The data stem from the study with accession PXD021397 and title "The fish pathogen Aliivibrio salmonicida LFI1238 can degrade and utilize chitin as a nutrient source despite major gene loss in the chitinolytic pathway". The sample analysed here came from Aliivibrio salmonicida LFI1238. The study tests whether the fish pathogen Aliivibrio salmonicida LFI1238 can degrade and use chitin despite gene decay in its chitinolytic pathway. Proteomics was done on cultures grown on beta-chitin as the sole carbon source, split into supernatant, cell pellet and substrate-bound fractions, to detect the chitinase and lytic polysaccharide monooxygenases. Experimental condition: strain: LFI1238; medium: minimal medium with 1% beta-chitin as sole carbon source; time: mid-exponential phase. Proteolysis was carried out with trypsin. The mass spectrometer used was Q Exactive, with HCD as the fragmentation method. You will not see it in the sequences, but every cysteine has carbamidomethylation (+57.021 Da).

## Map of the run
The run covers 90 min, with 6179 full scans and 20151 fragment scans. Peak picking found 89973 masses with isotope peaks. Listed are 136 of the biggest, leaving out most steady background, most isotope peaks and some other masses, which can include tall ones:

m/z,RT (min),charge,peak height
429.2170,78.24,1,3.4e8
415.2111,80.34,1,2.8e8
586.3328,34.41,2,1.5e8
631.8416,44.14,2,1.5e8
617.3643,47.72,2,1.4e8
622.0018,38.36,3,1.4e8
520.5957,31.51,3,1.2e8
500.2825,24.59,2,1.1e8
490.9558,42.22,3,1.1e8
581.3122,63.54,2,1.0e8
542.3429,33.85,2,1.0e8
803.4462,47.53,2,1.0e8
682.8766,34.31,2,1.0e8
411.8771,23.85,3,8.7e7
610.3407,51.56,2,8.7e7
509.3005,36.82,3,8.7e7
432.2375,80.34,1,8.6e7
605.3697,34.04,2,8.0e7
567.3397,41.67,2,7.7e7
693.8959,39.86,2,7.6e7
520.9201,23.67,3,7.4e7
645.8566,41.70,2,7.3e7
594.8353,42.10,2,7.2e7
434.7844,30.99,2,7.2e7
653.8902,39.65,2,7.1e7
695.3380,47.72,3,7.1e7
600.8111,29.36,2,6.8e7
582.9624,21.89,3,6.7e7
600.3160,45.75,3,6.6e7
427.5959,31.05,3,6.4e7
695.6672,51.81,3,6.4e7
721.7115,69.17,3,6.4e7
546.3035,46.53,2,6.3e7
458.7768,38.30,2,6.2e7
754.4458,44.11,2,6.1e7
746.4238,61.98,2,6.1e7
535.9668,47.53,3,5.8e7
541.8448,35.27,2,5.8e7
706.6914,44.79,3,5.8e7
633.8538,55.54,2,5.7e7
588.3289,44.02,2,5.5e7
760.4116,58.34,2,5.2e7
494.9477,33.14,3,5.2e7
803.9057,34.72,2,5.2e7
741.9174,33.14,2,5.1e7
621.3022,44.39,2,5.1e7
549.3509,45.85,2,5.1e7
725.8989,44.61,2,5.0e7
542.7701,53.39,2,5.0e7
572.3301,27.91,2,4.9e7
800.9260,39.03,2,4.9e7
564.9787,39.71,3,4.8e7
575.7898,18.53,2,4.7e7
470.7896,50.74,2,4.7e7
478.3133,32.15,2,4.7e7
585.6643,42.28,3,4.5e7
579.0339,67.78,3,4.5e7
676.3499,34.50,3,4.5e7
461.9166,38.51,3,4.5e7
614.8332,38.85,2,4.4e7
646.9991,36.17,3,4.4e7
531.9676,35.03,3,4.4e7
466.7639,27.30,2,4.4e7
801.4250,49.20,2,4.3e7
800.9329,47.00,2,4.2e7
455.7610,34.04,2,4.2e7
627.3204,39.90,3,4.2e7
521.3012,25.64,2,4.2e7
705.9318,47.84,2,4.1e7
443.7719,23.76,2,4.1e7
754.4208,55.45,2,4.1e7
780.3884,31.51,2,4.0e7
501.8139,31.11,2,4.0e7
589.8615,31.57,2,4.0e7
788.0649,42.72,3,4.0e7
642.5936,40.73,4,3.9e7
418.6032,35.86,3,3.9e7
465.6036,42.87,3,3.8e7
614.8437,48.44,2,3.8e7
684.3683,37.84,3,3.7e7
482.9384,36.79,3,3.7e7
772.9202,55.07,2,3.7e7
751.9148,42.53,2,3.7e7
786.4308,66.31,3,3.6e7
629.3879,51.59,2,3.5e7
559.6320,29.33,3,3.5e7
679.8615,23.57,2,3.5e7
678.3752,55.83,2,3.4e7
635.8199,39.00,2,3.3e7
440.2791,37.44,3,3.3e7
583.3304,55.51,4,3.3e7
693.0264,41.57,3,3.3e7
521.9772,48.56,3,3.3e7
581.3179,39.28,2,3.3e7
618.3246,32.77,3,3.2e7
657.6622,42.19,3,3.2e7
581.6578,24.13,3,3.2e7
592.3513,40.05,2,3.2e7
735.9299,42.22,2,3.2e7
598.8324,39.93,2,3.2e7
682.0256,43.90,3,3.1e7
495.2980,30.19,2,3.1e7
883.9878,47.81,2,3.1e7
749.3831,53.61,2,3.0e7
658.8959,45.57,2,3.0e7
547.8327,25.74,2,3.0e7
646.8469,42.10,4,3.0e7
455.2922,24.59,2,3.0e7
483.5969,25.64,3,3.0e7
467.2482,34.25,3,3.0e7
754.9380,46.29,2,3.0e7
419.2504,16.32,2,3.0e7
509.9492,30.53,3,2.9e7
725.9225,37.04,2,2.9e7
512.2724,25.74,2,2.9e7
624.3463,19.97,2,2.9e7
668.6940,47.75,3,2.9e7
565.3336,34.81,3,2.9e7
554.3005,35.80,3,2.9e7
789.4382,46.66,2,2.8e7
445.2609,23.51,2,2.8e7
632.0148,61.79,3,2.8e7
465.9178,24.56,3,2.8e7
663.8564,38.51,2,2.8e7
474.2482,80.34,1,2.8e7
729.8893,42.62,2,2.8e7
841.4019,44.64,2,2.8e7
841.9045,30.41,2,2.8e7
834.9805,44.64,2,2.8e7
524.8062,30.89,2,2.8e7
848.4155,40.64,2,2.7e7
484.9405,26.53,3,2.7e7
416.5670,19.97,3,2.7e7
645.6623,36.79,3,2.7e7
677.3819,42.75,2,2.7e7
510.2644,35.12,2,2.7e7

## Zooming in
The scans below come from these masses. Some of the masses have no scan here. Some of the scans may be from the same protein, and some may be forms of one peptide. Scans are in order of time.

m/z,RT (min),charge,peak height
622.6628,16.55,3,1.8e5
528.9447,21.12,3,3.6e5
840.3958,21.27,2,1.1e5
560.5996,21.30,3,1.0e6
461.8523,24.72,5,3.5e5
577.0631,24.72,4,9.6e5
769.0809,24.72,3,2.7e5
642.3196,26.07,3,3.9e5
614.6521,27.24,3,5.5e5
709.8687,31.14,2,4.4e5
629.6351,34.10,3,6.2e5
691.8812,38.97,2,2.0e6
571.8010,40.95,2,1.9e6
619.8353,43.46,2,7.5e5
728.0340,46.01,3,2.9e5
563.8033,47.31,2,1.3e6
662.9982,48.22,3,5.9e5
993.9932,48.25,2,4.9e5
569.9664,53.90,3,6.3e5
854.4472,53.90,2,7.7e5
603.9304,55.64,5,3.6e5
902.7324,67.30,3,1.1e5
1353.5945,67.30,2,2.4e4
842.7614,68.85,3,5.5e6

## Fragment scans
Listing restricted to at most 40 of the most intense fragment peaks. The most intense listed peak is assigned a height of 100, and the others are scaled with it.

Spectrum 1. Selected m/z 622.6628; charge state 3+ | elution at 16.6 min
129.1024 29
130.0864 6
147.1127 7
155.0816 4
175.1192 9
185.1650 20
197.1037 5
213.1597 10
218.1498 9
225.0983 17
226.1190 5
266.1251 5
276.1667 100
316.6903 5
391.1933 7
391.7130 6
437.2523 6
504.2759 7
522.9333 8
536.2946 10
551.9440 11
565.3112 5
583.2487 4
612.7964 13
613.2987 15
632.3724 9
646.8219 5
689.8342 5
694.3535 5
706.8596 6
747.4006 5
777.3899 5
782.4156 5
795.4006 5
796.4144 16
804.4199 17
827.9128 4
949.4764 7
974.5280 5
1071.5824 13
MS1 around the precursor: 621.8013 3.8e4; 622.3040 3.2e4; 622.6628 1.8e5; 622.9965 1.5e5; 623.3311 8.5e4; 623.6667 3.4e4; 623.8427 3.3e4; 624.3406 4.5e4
Rank 1: VLSHQETPGLGDKIDTR, 99%
Ions assigned:
- y2, 276.17
- a2, 185.17
- int(SH), 225.10
- y7, 804.42
- y10, 1071.58
- y15+++, 551.94
- y10++, 536.29
- b2, 213.16
- y1, 175.12
- y5, 632.37
- y14+++, 522.93
- y4, 504.28
- b9, 949.48
- y3, 391.19
- b4, 437.25
- y13-NH3++, 706.86
- y9, 974.53
- int(SH-CO), 197.10
- y6, 747.40
- b7, 795.40
- y5++, 316.69
- b7-H2O, 777.39
- int(HQ), 266.13
- b5, 565.31
- b6, 694.35
- int(PG), 155.08

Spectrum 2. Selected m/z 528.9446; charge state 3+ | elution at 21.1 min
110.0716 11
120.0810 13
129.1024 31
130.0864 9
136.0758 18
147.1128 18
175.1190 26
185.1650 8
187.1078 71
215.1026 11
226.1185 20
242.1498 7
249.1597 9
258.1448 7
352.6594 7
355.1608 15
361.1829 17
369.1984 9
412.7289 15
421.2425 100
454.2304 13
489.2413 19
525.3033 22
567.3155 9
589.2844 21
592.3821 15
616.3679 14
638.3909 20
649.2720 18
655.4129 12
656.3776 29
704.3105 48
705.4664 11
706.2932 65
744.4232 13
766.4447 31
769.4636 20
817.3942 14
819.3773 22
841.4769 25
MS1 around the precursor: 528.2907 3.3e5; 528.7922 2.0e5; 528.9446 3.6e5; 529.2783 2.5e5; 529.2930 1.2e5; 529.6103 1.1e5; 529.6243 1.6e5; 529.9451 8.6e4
Rank 1: KPGLELQIGCQGER, 99%
Ions assigned:
- y6, 706.29
- b7, 766.44
- y1, 175.12
- b5, 525.30
- y7, 819.38
- b6, 638.39
- y4, 489.24
- y5, 649.27
- y3, 361.18

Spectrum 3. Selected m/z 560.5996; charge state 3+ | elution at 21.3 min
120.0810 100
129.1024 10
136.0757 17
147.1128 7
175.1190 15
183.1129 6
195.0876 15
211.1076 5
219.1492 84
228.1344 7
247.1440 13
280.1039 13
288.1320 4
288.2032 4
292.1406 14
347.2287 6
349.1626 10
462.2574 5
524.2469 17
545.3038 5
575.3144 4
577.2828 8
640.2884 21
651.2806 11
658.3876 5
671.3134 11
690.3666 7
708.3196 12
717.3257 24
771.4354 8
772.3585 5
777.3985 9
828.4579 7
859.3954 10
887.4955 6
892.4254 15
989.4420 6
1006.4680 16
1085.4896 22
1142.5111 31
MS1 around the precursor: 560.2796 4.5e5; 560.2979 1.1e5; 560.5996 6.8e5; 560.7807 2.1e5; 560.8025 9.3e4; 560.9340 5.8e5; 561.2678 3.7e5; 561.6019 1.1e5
Rank 1: FVPGHGPESTFGYER, 99%
Ions assigned:
- immonium F, 120.08
- a2, 219.15
- y10, 1142.51
- y13++, 717.33
- y9, 1085.49
- y11++, 640.29
- y4, 524.25
- immonium Y, 136.08
- y1, 175.12
- int(GH), 195.09
- int(PGH), 292.14
- b2, 247.14
- y13-H2O++, 708.32
- y5, 671.31
- int(PGHG), 349.16
- y7, 859.40
- b6-H2O, 577.28
- y6, 772.36
Likely interfering peptide: INDSLDDSLK, 2+, precursor 560.28. Ions: y1 147.11, b2 228.13, y3 347.23, y4 462.26, y6 690.37, y7 777.40, y8 892.43, y9 1006.47

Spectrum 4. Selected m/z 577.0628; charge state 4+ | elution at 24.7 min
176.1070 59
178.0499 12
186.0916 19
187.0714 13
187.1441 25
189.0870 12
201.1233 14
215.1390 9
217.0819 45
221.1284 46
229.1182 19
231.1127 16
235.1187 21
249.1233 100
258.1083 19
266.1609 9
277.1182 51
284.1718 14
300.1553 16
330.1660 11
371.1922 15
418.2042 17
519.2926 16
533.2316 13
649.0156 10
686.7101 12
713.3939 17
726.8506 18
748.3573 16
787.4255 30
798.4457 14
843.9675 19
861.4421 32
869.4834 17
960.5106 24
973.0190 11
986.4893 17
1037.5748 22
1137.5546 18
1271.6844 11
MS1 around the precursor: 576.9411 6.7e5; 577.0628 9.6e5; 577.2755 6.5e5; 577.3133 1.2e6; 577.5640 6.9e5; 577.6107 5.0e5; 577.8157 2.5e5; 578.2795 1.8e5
Rank 1: FTLDAALSSKPHPAGVGSALTHK, 90%
Ions assigned:
- b2, 249.12
- a2, 221.13
- y16++, 787.43
- y11, 1037.57
- int(DAA), 258.11
- y17++, 843.97
- y9, 869.48
- y7, 713.39
- b2-H2O, 231.11
- int(LDA), 300.16
- y11++, 519.29
- int(LDAA), 371.19
- y2, 284.17
- y13, 1271.68
- int(TLD), 330.17
- y2-H2O, 266.16

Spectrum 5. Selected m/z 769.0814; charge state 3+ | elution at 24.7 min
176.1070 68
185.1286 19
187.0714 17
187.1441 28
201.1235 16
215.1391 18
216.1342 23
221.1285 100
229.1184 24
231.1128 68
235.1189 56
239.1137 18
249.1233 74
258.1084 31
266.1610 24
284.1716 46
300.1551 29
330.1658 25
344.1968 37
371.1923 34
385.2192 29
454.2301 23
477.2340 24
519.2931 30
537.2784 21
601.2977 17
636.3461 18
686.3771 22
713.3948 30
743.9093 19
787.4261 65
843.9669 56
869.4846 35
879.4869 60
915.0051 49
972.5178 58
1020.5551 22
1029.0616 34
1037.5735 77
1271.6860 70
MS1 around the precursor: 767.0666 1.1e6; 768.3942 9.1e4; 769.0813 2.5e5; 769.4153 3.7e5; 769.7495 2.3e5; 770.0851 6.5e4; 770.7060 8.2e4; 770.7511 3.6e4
Same neutral mass as scan 4, at another charge and at about the same time. Recurring here: scan 4's y2, y7, y9, y11, y11++, y13, y16++ and y17++.
Rank 1: FTLDAALSSKPHPAGVGSALTHK, 99%
Ions assigned:
- a2, 221.13
- y11, 1037.57
- b2, 249.12
- y13, 1271.69
- b2-H2O, 231.11
- y16++, 787.43
- y18++, 879.49
- y20++, 972.52
- int(PH), 235.12
- y17++, 843.97
- y19++, 915.01
- y2, 284.17
- b3-H2O, 344.20
- y9, 869.48
- int(LDAA), 371.19
- y21++, 1029.06
- int(DAA), 258.11
- y11++, 519.29
- y7, 713.39
- y3, 385.22
- int(LDA), 300.16
- int(TL-CO), 187.14
- int(TLD), 330.17
- b4, 477.23
- int(LD), 229.12
- y2-H2O, 266.16
- int(SK), 216.13
- y21+++, 686.38
- y11-NH3, 1020.56
- int(AL), 185.13
- y15++, 743.91
- int(TL), 215.14
- int(TH), 239.11
- y13++, 636.35
- int(DA), 187.07
- b6-H2O, 601.30
- int(LS), 201.12

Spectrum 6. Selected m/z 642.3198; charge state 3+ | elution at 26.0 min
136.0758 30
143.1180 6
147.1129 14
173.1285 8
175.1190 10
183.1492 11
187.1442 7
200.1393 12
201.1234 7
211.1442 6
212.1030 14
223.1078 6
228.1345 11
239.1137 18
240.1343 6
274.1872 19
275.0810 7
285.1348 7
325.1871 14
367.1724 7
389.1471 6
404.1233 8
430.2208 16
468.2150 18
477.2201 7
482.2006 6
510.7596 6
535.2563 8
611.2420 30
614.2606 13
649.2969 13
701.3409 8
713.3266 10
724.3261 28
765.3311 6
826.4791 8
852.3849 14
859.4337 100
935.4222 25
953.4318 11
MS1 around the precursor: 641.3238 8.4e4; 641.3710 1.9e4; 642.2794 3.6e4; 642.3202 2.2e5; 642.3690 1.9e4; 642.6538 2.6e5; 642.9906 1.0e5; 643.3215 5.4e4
Rank 1: THQDELQTLPLNCEVK, 99%
Ions assigned:
- y7, 859.43
- b5, 611.24
- b6, 724.33
- b8-H2O, 935.42
- b2, 239.11
- b8-H2O++, 468.22
- y7++, 430.22
- y1, 147.11
- int(PLN), 325.19
- b7, 852.38
- y5, 649.30
- int(PLNCE), 614.26
- int(LN-CO), 200.14
- int(LP-CO), 183.15
- b8, 953.43
- int(LN), 228.13
- int(PLNCEV), 713.33
- y4, 535.26
- int(NCE), 404.12
- b8++, 477.22
- int(NC), 275.08
- b3, 367.17
- int(LP), 211.14
- b4, 482.20
- int(CEV), 389.15

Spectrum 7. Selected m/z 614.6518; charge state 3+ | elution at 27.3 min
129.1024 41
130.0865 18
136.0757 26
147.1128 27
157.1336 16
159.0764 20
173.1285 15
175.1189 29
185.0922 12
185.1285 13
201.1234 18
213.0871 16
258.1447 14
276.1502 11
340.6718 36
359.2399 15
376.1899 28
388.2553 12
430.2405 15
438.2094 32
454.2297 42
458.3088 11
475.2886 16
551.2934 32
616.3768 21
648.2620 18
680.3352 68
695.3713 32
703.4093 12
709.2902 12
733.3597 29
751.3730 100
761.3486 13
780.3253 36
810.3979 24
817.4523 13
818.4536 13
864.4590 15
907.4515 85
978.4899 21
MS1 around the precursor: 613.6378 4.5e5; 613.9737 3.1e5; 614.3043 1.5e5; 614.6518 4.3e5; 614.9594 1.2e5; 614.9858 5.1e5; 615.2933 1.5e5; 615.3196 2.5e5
Rank 1: HTGAAIEAIAPDGYSGAIK, 99%
Ions assigned:
- b8, 751.37
- y9, 907.45
- b7, 680.34
- y9++, 454.23
- y1-H2O, 129.10
- b7++, 340.67
- y7, 695.37
- b5, 438.21
- b6, 551.29
- b8-H2O, 733.36
- b8++, 376.19
- y1, 147.11
- immonium Y, 136.08
- y8, 810.40
- y10, 978.49
- int(TG), 159.08
- y1-NH3, 130.09
- int(PD), 213.09
- int(AI-CO), 157.13
- y5, 475.29
- b9, 864.46
- int(AI), 185.13
- y4, 388.26
- int(PD-CO), 185.09
- b6++, 276.15
Likely interfering peptide: DNDHLNAIENSGTVALR, 3+, precursor 613.64. Ions: y1 175.12, y3 359.24, y4 458.31, y6 616.38, y7 703.41, b6 709.29, b7 780.33, y8 817.45

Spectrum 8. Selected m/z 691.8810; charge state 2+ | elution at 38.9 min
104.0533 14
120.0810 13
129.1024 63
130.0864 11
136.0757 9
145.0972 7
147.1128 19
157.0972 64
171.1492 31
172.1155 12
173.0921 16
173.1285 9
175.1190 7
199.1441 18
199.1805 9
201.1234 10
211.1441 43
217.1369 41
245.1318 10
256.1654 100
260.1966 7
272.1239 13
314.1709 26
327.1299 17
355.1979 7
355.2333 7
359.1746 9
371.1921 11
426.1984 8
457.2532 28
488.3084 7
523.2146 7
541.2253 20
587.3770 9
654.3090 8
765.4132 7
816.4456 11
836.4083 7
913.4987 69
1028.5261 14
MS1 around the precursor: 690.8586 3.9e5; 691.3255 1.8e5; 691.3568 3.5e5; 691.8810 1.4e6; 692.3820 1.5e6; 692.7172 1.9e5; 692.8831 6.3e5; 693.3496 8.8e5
Rank 1: GVVVDPGGDVDLLK, 99%
Ions assigned:
- b3, 256.17
- y9, 913.50
- b2, 157.10
- a2, 129.10
- int(VV-CO), 171.15
- y9++, 457.25
- int(VVD), 314.17
- int(PGGDVD), 541.23
- y1, 147.11
- int(VV), 199.14
- int(DPGG), 327.13
- y10, 1028.53
- int(GDV), 272.12
- y8, 816.45
- y1-NH3, 130.09
- y5, 587.38
- int(PGGDV), 426.20
- y4, 488.31
- y2, 260.20
- b4, 355.23

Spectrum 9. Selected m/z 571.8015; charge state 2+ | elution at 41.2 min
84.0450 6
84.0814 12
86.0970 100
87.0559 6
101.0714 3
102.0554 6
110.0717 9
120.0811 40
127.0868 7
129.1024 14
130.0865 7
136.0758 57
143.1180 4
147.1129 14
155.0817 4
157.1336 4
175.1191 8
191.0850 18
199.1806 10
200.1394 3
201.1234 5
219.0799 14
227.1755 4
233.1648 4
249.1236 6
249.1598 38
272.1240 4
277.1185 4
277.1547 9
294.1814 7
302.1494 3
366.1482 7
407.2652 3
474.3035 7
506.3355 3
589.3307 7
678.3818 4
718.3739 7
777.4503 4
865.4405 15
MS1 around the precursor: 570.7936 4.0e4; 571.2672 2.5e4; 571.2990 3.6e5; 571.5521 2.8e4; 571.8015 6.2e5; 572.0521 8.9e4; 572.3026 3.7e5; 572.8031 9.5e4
Rank 1: M[+15.9949]AFVGDVLFK, 99%
Ions assigned:
- immonium L/I, 86.10
- immonium F, 120.08
- a2, 191.09
- y1-H2O, 129.10
- b2, 219.08
- y1, 147.11
- immonium K-NH3, 84.08
- y2-NH3, 277.15
- y2, 294.18
- y1-NH3, 130.09
- b3, 366.15
- y6, 678.38
- y7, 777.45
- b2-CH4SO, 155.08
- int(VGD), 272.12
- b3-CH4SO, 302.15
- y4, 506.34
- y3, 407.27

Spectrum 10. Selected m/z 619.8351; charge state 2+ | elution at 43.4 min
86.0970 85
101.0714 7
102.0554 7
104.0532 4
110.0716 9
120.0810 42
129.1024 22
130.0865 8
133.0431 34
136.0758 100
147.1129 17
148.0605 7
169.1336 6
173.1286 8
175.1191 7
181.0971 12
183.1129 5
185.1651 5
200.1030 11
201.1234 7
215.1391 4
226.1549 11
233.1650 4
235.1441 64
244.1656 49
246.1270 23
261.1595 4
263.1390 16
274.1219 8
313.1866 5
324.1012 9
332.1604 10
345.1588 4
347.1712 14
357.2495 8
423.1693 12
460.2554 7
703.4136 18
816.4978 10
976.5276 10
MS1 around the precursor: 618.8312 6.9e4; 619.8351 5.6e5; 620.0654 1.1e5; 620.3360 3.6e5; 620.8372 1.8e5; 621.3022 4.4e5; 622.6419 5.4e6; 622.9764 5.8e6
Rank 1: VYCIAQFLPK, 99%
Ions assigned:
- immonium Y, 136.08
- immonium L/I, 86.10
- a2, 235.14
- y2, 244.17
- immonium F, 120.08
- immonium C(cam), 133.04
- int(CI-CO), 246.13
- y1-H2O, 129.10
- y6, 703.41
- y1, 147.11
- b2, 263.14
- int(AQF), 347.17
- b3, 423.17
- y2-H2O, 226.15
- int(AQ), 200.10
- y7, 816.50
- y8, 976.53
- int(YC), 324.10
- int(CI), 274.12
- y1-NH3, 130.09
- y3, 357.25
- immonium Q, 101.07
- int(IAQF), 460.26
- int(IAQ), 313.19
- int(CIA), 345.16
- int(FL-CO), 233.17
- int(FL), 261.16

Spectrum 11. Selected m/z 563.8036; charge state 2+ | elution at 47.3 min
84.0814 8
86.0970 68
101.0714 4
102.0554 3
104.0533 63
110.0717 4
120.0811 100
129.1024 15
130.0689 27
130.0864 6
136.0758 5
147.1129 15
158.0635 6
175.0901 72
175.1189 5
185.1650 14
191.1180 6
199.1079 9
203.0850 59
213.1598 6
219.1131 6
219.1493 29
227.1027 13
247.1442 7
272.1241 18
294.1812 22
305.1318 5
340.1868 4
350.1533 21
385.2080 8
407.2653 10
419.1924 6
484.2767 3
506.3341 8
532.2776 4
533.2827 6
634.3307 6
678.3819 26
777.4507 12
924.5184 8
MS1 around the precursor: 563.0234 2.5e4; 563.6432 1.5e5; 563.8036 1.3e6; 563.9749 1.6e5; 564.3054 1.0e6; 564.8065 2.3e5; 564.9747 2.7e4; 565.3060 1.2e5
Compared with scan 9, the neutral mass is about 16.00 Da lighter. Recurring here: that scan's y1, y2, y3, y4, y6 and y7. Shifted by that mass: that scan's b2 to 203.09, b3 to 350.15.
Rank 1: MAFVGDVLFK, 99%
Ions assigned:
- immonium F, 120.08
- a2, 175.09
- immonium L/I, 86.10
- immonium M, 104.05
- b2, 203.09
- int(FV-CO), 219.15
- y6, 678.38
- y2, 294.18
- b3, 350.15
- int(VGD), 272.12
- y1-H2O, 129.10
- y1, 147.11
- int(VL-CO), 185.17
- y7, 777.45
- y3, 407.27
- int(GDVL), 385.21
- y4, 506.33
- immonium K-NH3, 84.08
- y8, 924.52
- int(FV), 247.14
- y1-NH3, 130.09
- int(AF), 219.11
- int(AF-CO), 191.12
- int(VL), 213.16
- int(FVGD), 419.19

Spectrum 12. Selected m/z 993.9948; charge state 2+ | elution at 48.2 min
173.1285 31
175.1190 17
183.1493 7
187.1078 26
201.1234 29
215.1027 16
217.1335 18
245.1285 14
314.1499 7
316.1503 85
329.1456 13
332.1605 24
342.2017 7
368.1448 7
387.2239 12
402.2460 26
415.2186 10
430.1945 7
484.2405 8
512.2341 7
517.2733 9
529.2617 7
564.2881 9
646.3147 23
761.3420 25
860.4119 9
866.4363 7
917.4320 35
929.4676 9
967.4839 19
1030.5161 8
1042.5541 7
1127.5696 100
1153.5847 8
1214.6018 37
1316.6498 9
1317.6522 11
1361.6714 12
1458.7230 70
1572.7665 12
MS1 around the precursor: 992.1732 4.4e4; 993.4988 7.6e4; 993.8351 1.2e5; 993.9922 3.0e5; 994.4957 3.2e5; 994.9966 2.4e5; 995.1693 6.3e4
Rank 1: SLDVNPFSPIGVDEDQVR, 99%
Ions assigned:
- b11, 1127.57
- b3, 316.15
- y13, 1458.72
- y11, 1214.60
- y8, 917.43
- a2, 173.13
- b2, 201.12
- y3, 402.25
- int(DV-CO), 187.11
- y6, 761.34
- int(PFS), 332.16
- y5, 646.31
- int(PF-CO), 217.13
- y1, 175.12
- int(DV), 215.10
- int(PF), 245.13
- int(DVN), 329.15
- y12, 1361.67
- a4, 387.22
- y14, 1572.77
- b4, 415.22
- y10++, 564.29
- b8, 860.41
- y4, 517.27
- y9, 1030.52
- int(PFS-H2O), 314.15
- b5, 529.26
- b5-NH3, 512.23
Likely interfering peptide: KAAQILSEEYGVASDVYSVTSFNELTR, 3+, precursor 993.17. Ions: y7 866.44, y8 967.48, y10 1153.58, y11 1316.65

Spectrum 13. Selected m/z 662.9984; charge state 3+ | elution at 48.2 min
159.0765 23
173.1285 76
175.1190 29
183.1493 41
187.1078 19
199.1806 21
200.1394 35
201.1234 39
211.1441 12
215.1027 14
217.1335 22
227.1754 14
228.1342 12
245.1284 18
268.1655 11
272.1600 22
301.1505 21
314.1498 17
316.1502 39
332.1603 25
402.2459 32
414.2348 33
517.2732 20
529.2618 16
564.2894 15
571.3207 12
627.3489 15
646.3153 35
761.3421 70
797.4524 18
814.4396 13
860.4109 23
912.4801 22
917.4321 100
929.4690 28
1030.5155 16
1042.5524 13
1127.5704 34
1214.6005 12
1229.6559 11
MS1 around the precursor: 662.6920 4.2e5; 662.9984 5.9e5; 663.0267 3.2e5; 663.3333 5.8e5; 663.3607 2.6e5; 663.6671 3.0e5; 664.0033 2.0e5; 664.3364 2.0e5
The same neutral mass as scan 12, in a different charge state and at about the same time. Shared peaks include that scan's y3, y4, y5, y6, y8, y9, y10++ and y11.
Rank 1: SLDVNPFSPIGVDEDQVR, 99%
Ions assigned:
- y8, 917.43
- a2, 173.13
- y6, 761.34
- int(PI-CO), 183.15
- b3, 316.15
- b2, 201.12
- y5, 646.32
- int(QV-CO), 200.14
- b11, 1127.57
- y3, 402.25
- y1, 175.12
- int(PFS), 332.16
- b8, 860.41
- int(PF-CO), 217.13
- y4, 517.27
- int(DV-CO), 187.11
- int(PF), 245.13
- int(PFS-H2O), 314.15
- y9, 1030.52
- b5, 529.26
- y10++, 564.29
- int(DV), 215.10
- y11, 1214.60
- int(QV), 228.13
- int(PI), 211.14
- int(PIG), 268.17

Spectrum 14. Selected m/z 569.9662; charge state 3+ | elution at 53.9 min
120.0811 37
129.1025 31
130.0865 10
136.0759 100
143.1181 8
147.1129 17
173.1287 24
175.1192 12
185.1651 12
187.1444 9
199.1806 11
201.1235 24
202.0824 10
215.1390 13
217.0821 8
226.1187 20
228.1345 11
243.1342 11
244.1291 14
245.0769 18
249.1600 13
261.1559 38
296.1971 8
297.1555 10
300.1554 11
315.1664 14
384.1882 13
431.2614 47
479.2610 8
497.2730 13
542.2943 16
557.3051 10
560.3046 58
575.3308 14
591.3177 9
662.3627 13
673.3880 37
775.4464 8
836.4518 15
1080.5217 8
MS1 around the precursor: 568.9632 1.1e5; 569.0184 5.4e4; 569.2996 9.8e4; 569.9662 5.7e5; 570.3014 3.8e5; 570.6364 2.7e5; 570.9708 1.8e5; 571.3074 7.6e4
Rank 1: ISLNSIDEYIEGLNK, 99%
Ions assigned:
- immonium Y, 136.08
- y5, 560.30
- y4, 431.26
- y2, 261.16
- y6, 673.39
- y1-H2O, 129.10
- a2, 173.13
- b2, 201.12
- int(DE), 245.08
- y1, 147.11
- y5-H2O, 542.29
- y7, 836.45
- int(SLN), 315.17
- y2-NH3, 244.13
- int(IE-CO), 215.14
- b5-H2O, 497.27
- int(IEG), 300.16
- int(LN), 228.13
- int(IE), 243.13
- int(SLN-H2O), 297.16
- y1-NH3, 130.09
- int(NS), 202.08
- b3-H2O, 296.20
- int(DE-CO), 217.08
- y9, 1080.52

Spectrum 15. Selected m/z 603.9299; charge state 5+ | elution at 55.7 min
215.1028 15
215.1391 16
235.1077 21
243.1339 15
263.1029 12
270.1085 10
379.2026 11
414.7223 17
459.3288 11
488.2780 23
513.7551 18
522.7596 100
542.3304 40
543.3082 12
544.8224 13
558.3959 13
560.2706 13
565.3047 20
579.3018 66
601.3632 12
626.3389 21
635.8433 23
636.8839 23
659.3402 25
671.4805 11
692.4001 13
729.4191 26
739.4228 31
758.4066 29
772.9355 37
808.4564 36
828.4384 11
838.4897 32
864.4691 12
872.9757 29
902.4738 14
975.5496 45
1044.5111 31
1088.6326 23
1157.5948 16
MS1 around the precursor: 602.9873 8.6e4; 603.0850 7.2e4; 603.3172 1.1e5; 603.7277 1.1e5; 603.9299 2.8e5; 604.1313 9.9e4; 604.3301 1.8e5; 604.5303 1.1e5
Rank 1: unidentified

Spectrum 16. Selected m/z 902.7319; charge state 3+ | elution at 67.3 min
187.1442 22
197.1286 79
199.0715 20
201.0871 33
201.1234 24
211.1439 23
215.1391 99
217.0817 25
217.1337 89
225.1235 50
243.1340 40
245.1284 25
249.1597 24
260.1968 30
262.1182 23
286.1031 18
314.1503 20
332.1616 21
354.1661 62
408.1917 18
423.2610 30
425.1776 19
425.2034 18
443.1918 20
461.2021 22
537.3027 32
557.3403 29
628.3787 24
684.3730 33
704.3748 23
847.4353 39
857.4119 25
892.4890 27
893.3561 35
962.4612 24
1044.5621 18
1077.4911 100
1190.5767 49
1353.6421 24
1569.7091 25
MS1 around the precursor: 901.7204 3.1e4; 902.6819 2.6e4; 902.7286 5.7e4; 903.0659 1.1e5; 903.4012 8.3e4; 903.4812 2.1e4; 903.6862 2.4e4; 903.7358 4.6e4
Rank 1: EIEASDTM[+15.9949]PFSEYLDDYFNYLK, 99%
Ions assigned:
- y8, 1077.49
- a2, 215.14
- int(PF-CO), 217.13
- b3-H2O, 354.17
- b2-H2O, 225.12
- y9, 1190.58
- b2, 243.13
- y6, 847.44
- b8, 893.36
- int(EA), 201.09
- y5, 684.37
- y4, 537.30
- y2, 260.20
- y3, 423.26
- y12, 1569.71
- int(DT), 217.08
- int(PF), 245.13
- y10, 1353.64
- y7, 962.46
- int(FN), 262.12
- int(PFSE), 461.20
- int(PFS), 332.16
- int(PFS-H2O), 314.15
- int(DT-H2O), 199.07
- b4-H2O, 425.20

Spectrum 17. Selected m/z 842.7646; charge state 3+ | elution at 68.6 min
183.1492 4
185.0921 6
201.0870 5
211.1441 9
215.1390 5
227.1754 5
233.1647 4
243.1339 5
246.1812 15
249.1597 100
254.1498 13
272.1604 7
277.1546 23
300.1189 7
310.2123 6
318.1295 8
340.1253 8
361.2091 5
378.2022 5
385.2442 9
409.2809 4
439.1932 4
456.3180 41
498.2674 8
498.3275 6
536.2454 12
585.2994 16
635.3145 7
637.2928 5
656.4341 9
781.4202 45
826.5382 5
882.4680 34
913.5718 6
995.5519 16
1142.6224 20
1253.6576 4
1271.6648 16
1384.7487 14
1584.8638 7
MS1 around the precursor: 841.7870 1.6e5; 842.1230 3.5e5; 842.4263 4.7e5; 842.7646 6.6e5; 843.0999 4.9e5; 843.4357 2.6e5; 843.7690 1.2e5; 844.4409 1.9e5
Rank 1: YITTDFAESLLEFITPVSHDVK via the M+1 peak, 99%
Ions assigned:
- a2, 249.16
- y7, 781.42
- y8, 882.47
- b2, 277.15
- y10, 1142.62
- y11, 1271.66
- y5, 585.30
- y9, 995.55
- y2, 246.18
- y12, 1384.75
- int(PVSHD), 536.25
- int(TTD), 318.13
- int(SHD), 340.13
- y4, 498.27
- int(PVSHDV), 635.31
- y14, 1584.86
- int(TTD-H2O), 300.12
- int(IT), 215.14
- int(LE), 243.13
- int(AE), 201.09
- b3, 378.20
- int(LL), 227.18
- y3, 361.21
- int(VSHD), 439.19
- y11-H2O, 1253.66

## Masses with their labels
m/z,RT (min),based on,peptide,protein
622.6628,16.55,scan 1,VLSHQETPGLGDKIDTR,rnfG
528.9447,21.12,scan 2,KPGLELQIGCQGER,gshA
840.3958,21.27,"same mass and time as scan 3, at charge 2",FVPGHGPESTFGYER,Metallo-beta-lactamase (B6EN56)
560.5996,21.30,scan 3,FVPGHGPESTFGYER,Metallo-beta-lactamase (B6EN56)
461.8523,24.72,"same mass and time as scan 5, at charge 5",FTLDAALSSKPHPAGVGSALTHK,gshA
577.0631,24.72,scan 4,FTLDAALSSKPHPAGVGSALTHK,gshA
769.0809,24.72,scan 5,FTLDAALSSKPHPAGVGSALTHK,gshA
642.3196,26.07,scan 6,THQDELQTLPLNCEVK,rnfG
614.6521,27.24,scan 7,HTGAAIEAIAPDGYSGAIK,rnfG
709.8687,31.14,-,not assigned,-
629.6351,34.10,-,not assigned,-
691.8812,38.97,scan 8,GVVVDPGGDVDLLK,Metallo-beta-lactamase (B6EN56)
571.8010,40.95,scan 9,M[+15.9949]AFVGDVLFK,Metallo-beta-lactamase (B6EN56)
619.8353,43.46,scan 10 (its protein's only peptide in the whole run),VYCIAQFLPK,Antibiotic biosynthesis monooxygenase (B6EIA6) (rests on one peptide)
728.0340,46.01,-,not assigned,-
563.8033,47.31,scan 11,MAFVGDVLFK,Metallo-beta-lactamase (B6EN56)
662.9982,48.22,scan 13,SLDVNPFSPIGVDEDQVR,gshA
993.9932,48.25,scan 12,SLDVNPFSPIGVDEDQVR,gshA
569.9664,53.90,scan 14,ISLNSIDEYIEGLNK,gshA
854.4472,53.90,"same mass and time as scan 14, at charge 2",ISLNSIDEYIEGLNK,gshA
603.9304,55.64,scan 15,not assigned,-
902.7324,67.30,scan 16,EIEASDTM[+15.9949]PFSEYLDDYFNYLK,gshA
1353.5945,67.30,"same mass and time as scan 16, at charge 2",EIEASDTM[+15.9949]PFSEYLDDYFNYLK,gshA
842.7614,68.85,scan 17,YITTDFAESLLEFITPVSHDVK via the M+1 peak,gshA

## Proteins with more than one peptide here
- Scans 1, 6 and 7: 3 peptides of Ion-translocating oxidoreductase complex subunit G (rnfG, B6EGH3). These scans cover residues 89-107, 123-139 and 195-210 of its 210 residues.
- Scans 2, 4, 5, 12, 13, 14, 16 and 17: 6 peptides of Glutamate--cysteine ligase (gshA, B6EGB3). These scans cover residues 32-76, 249-263, 329-346, 384-397 and 500-521 of its 521 residues.
- Scans 3, 8, 9 and 11: 3 peptides of Metallo-beta-lactamase (VSAL_I1782, B6EN56). These scans cover residues 28-41, 148-157 and 190-204 of its 217 residues.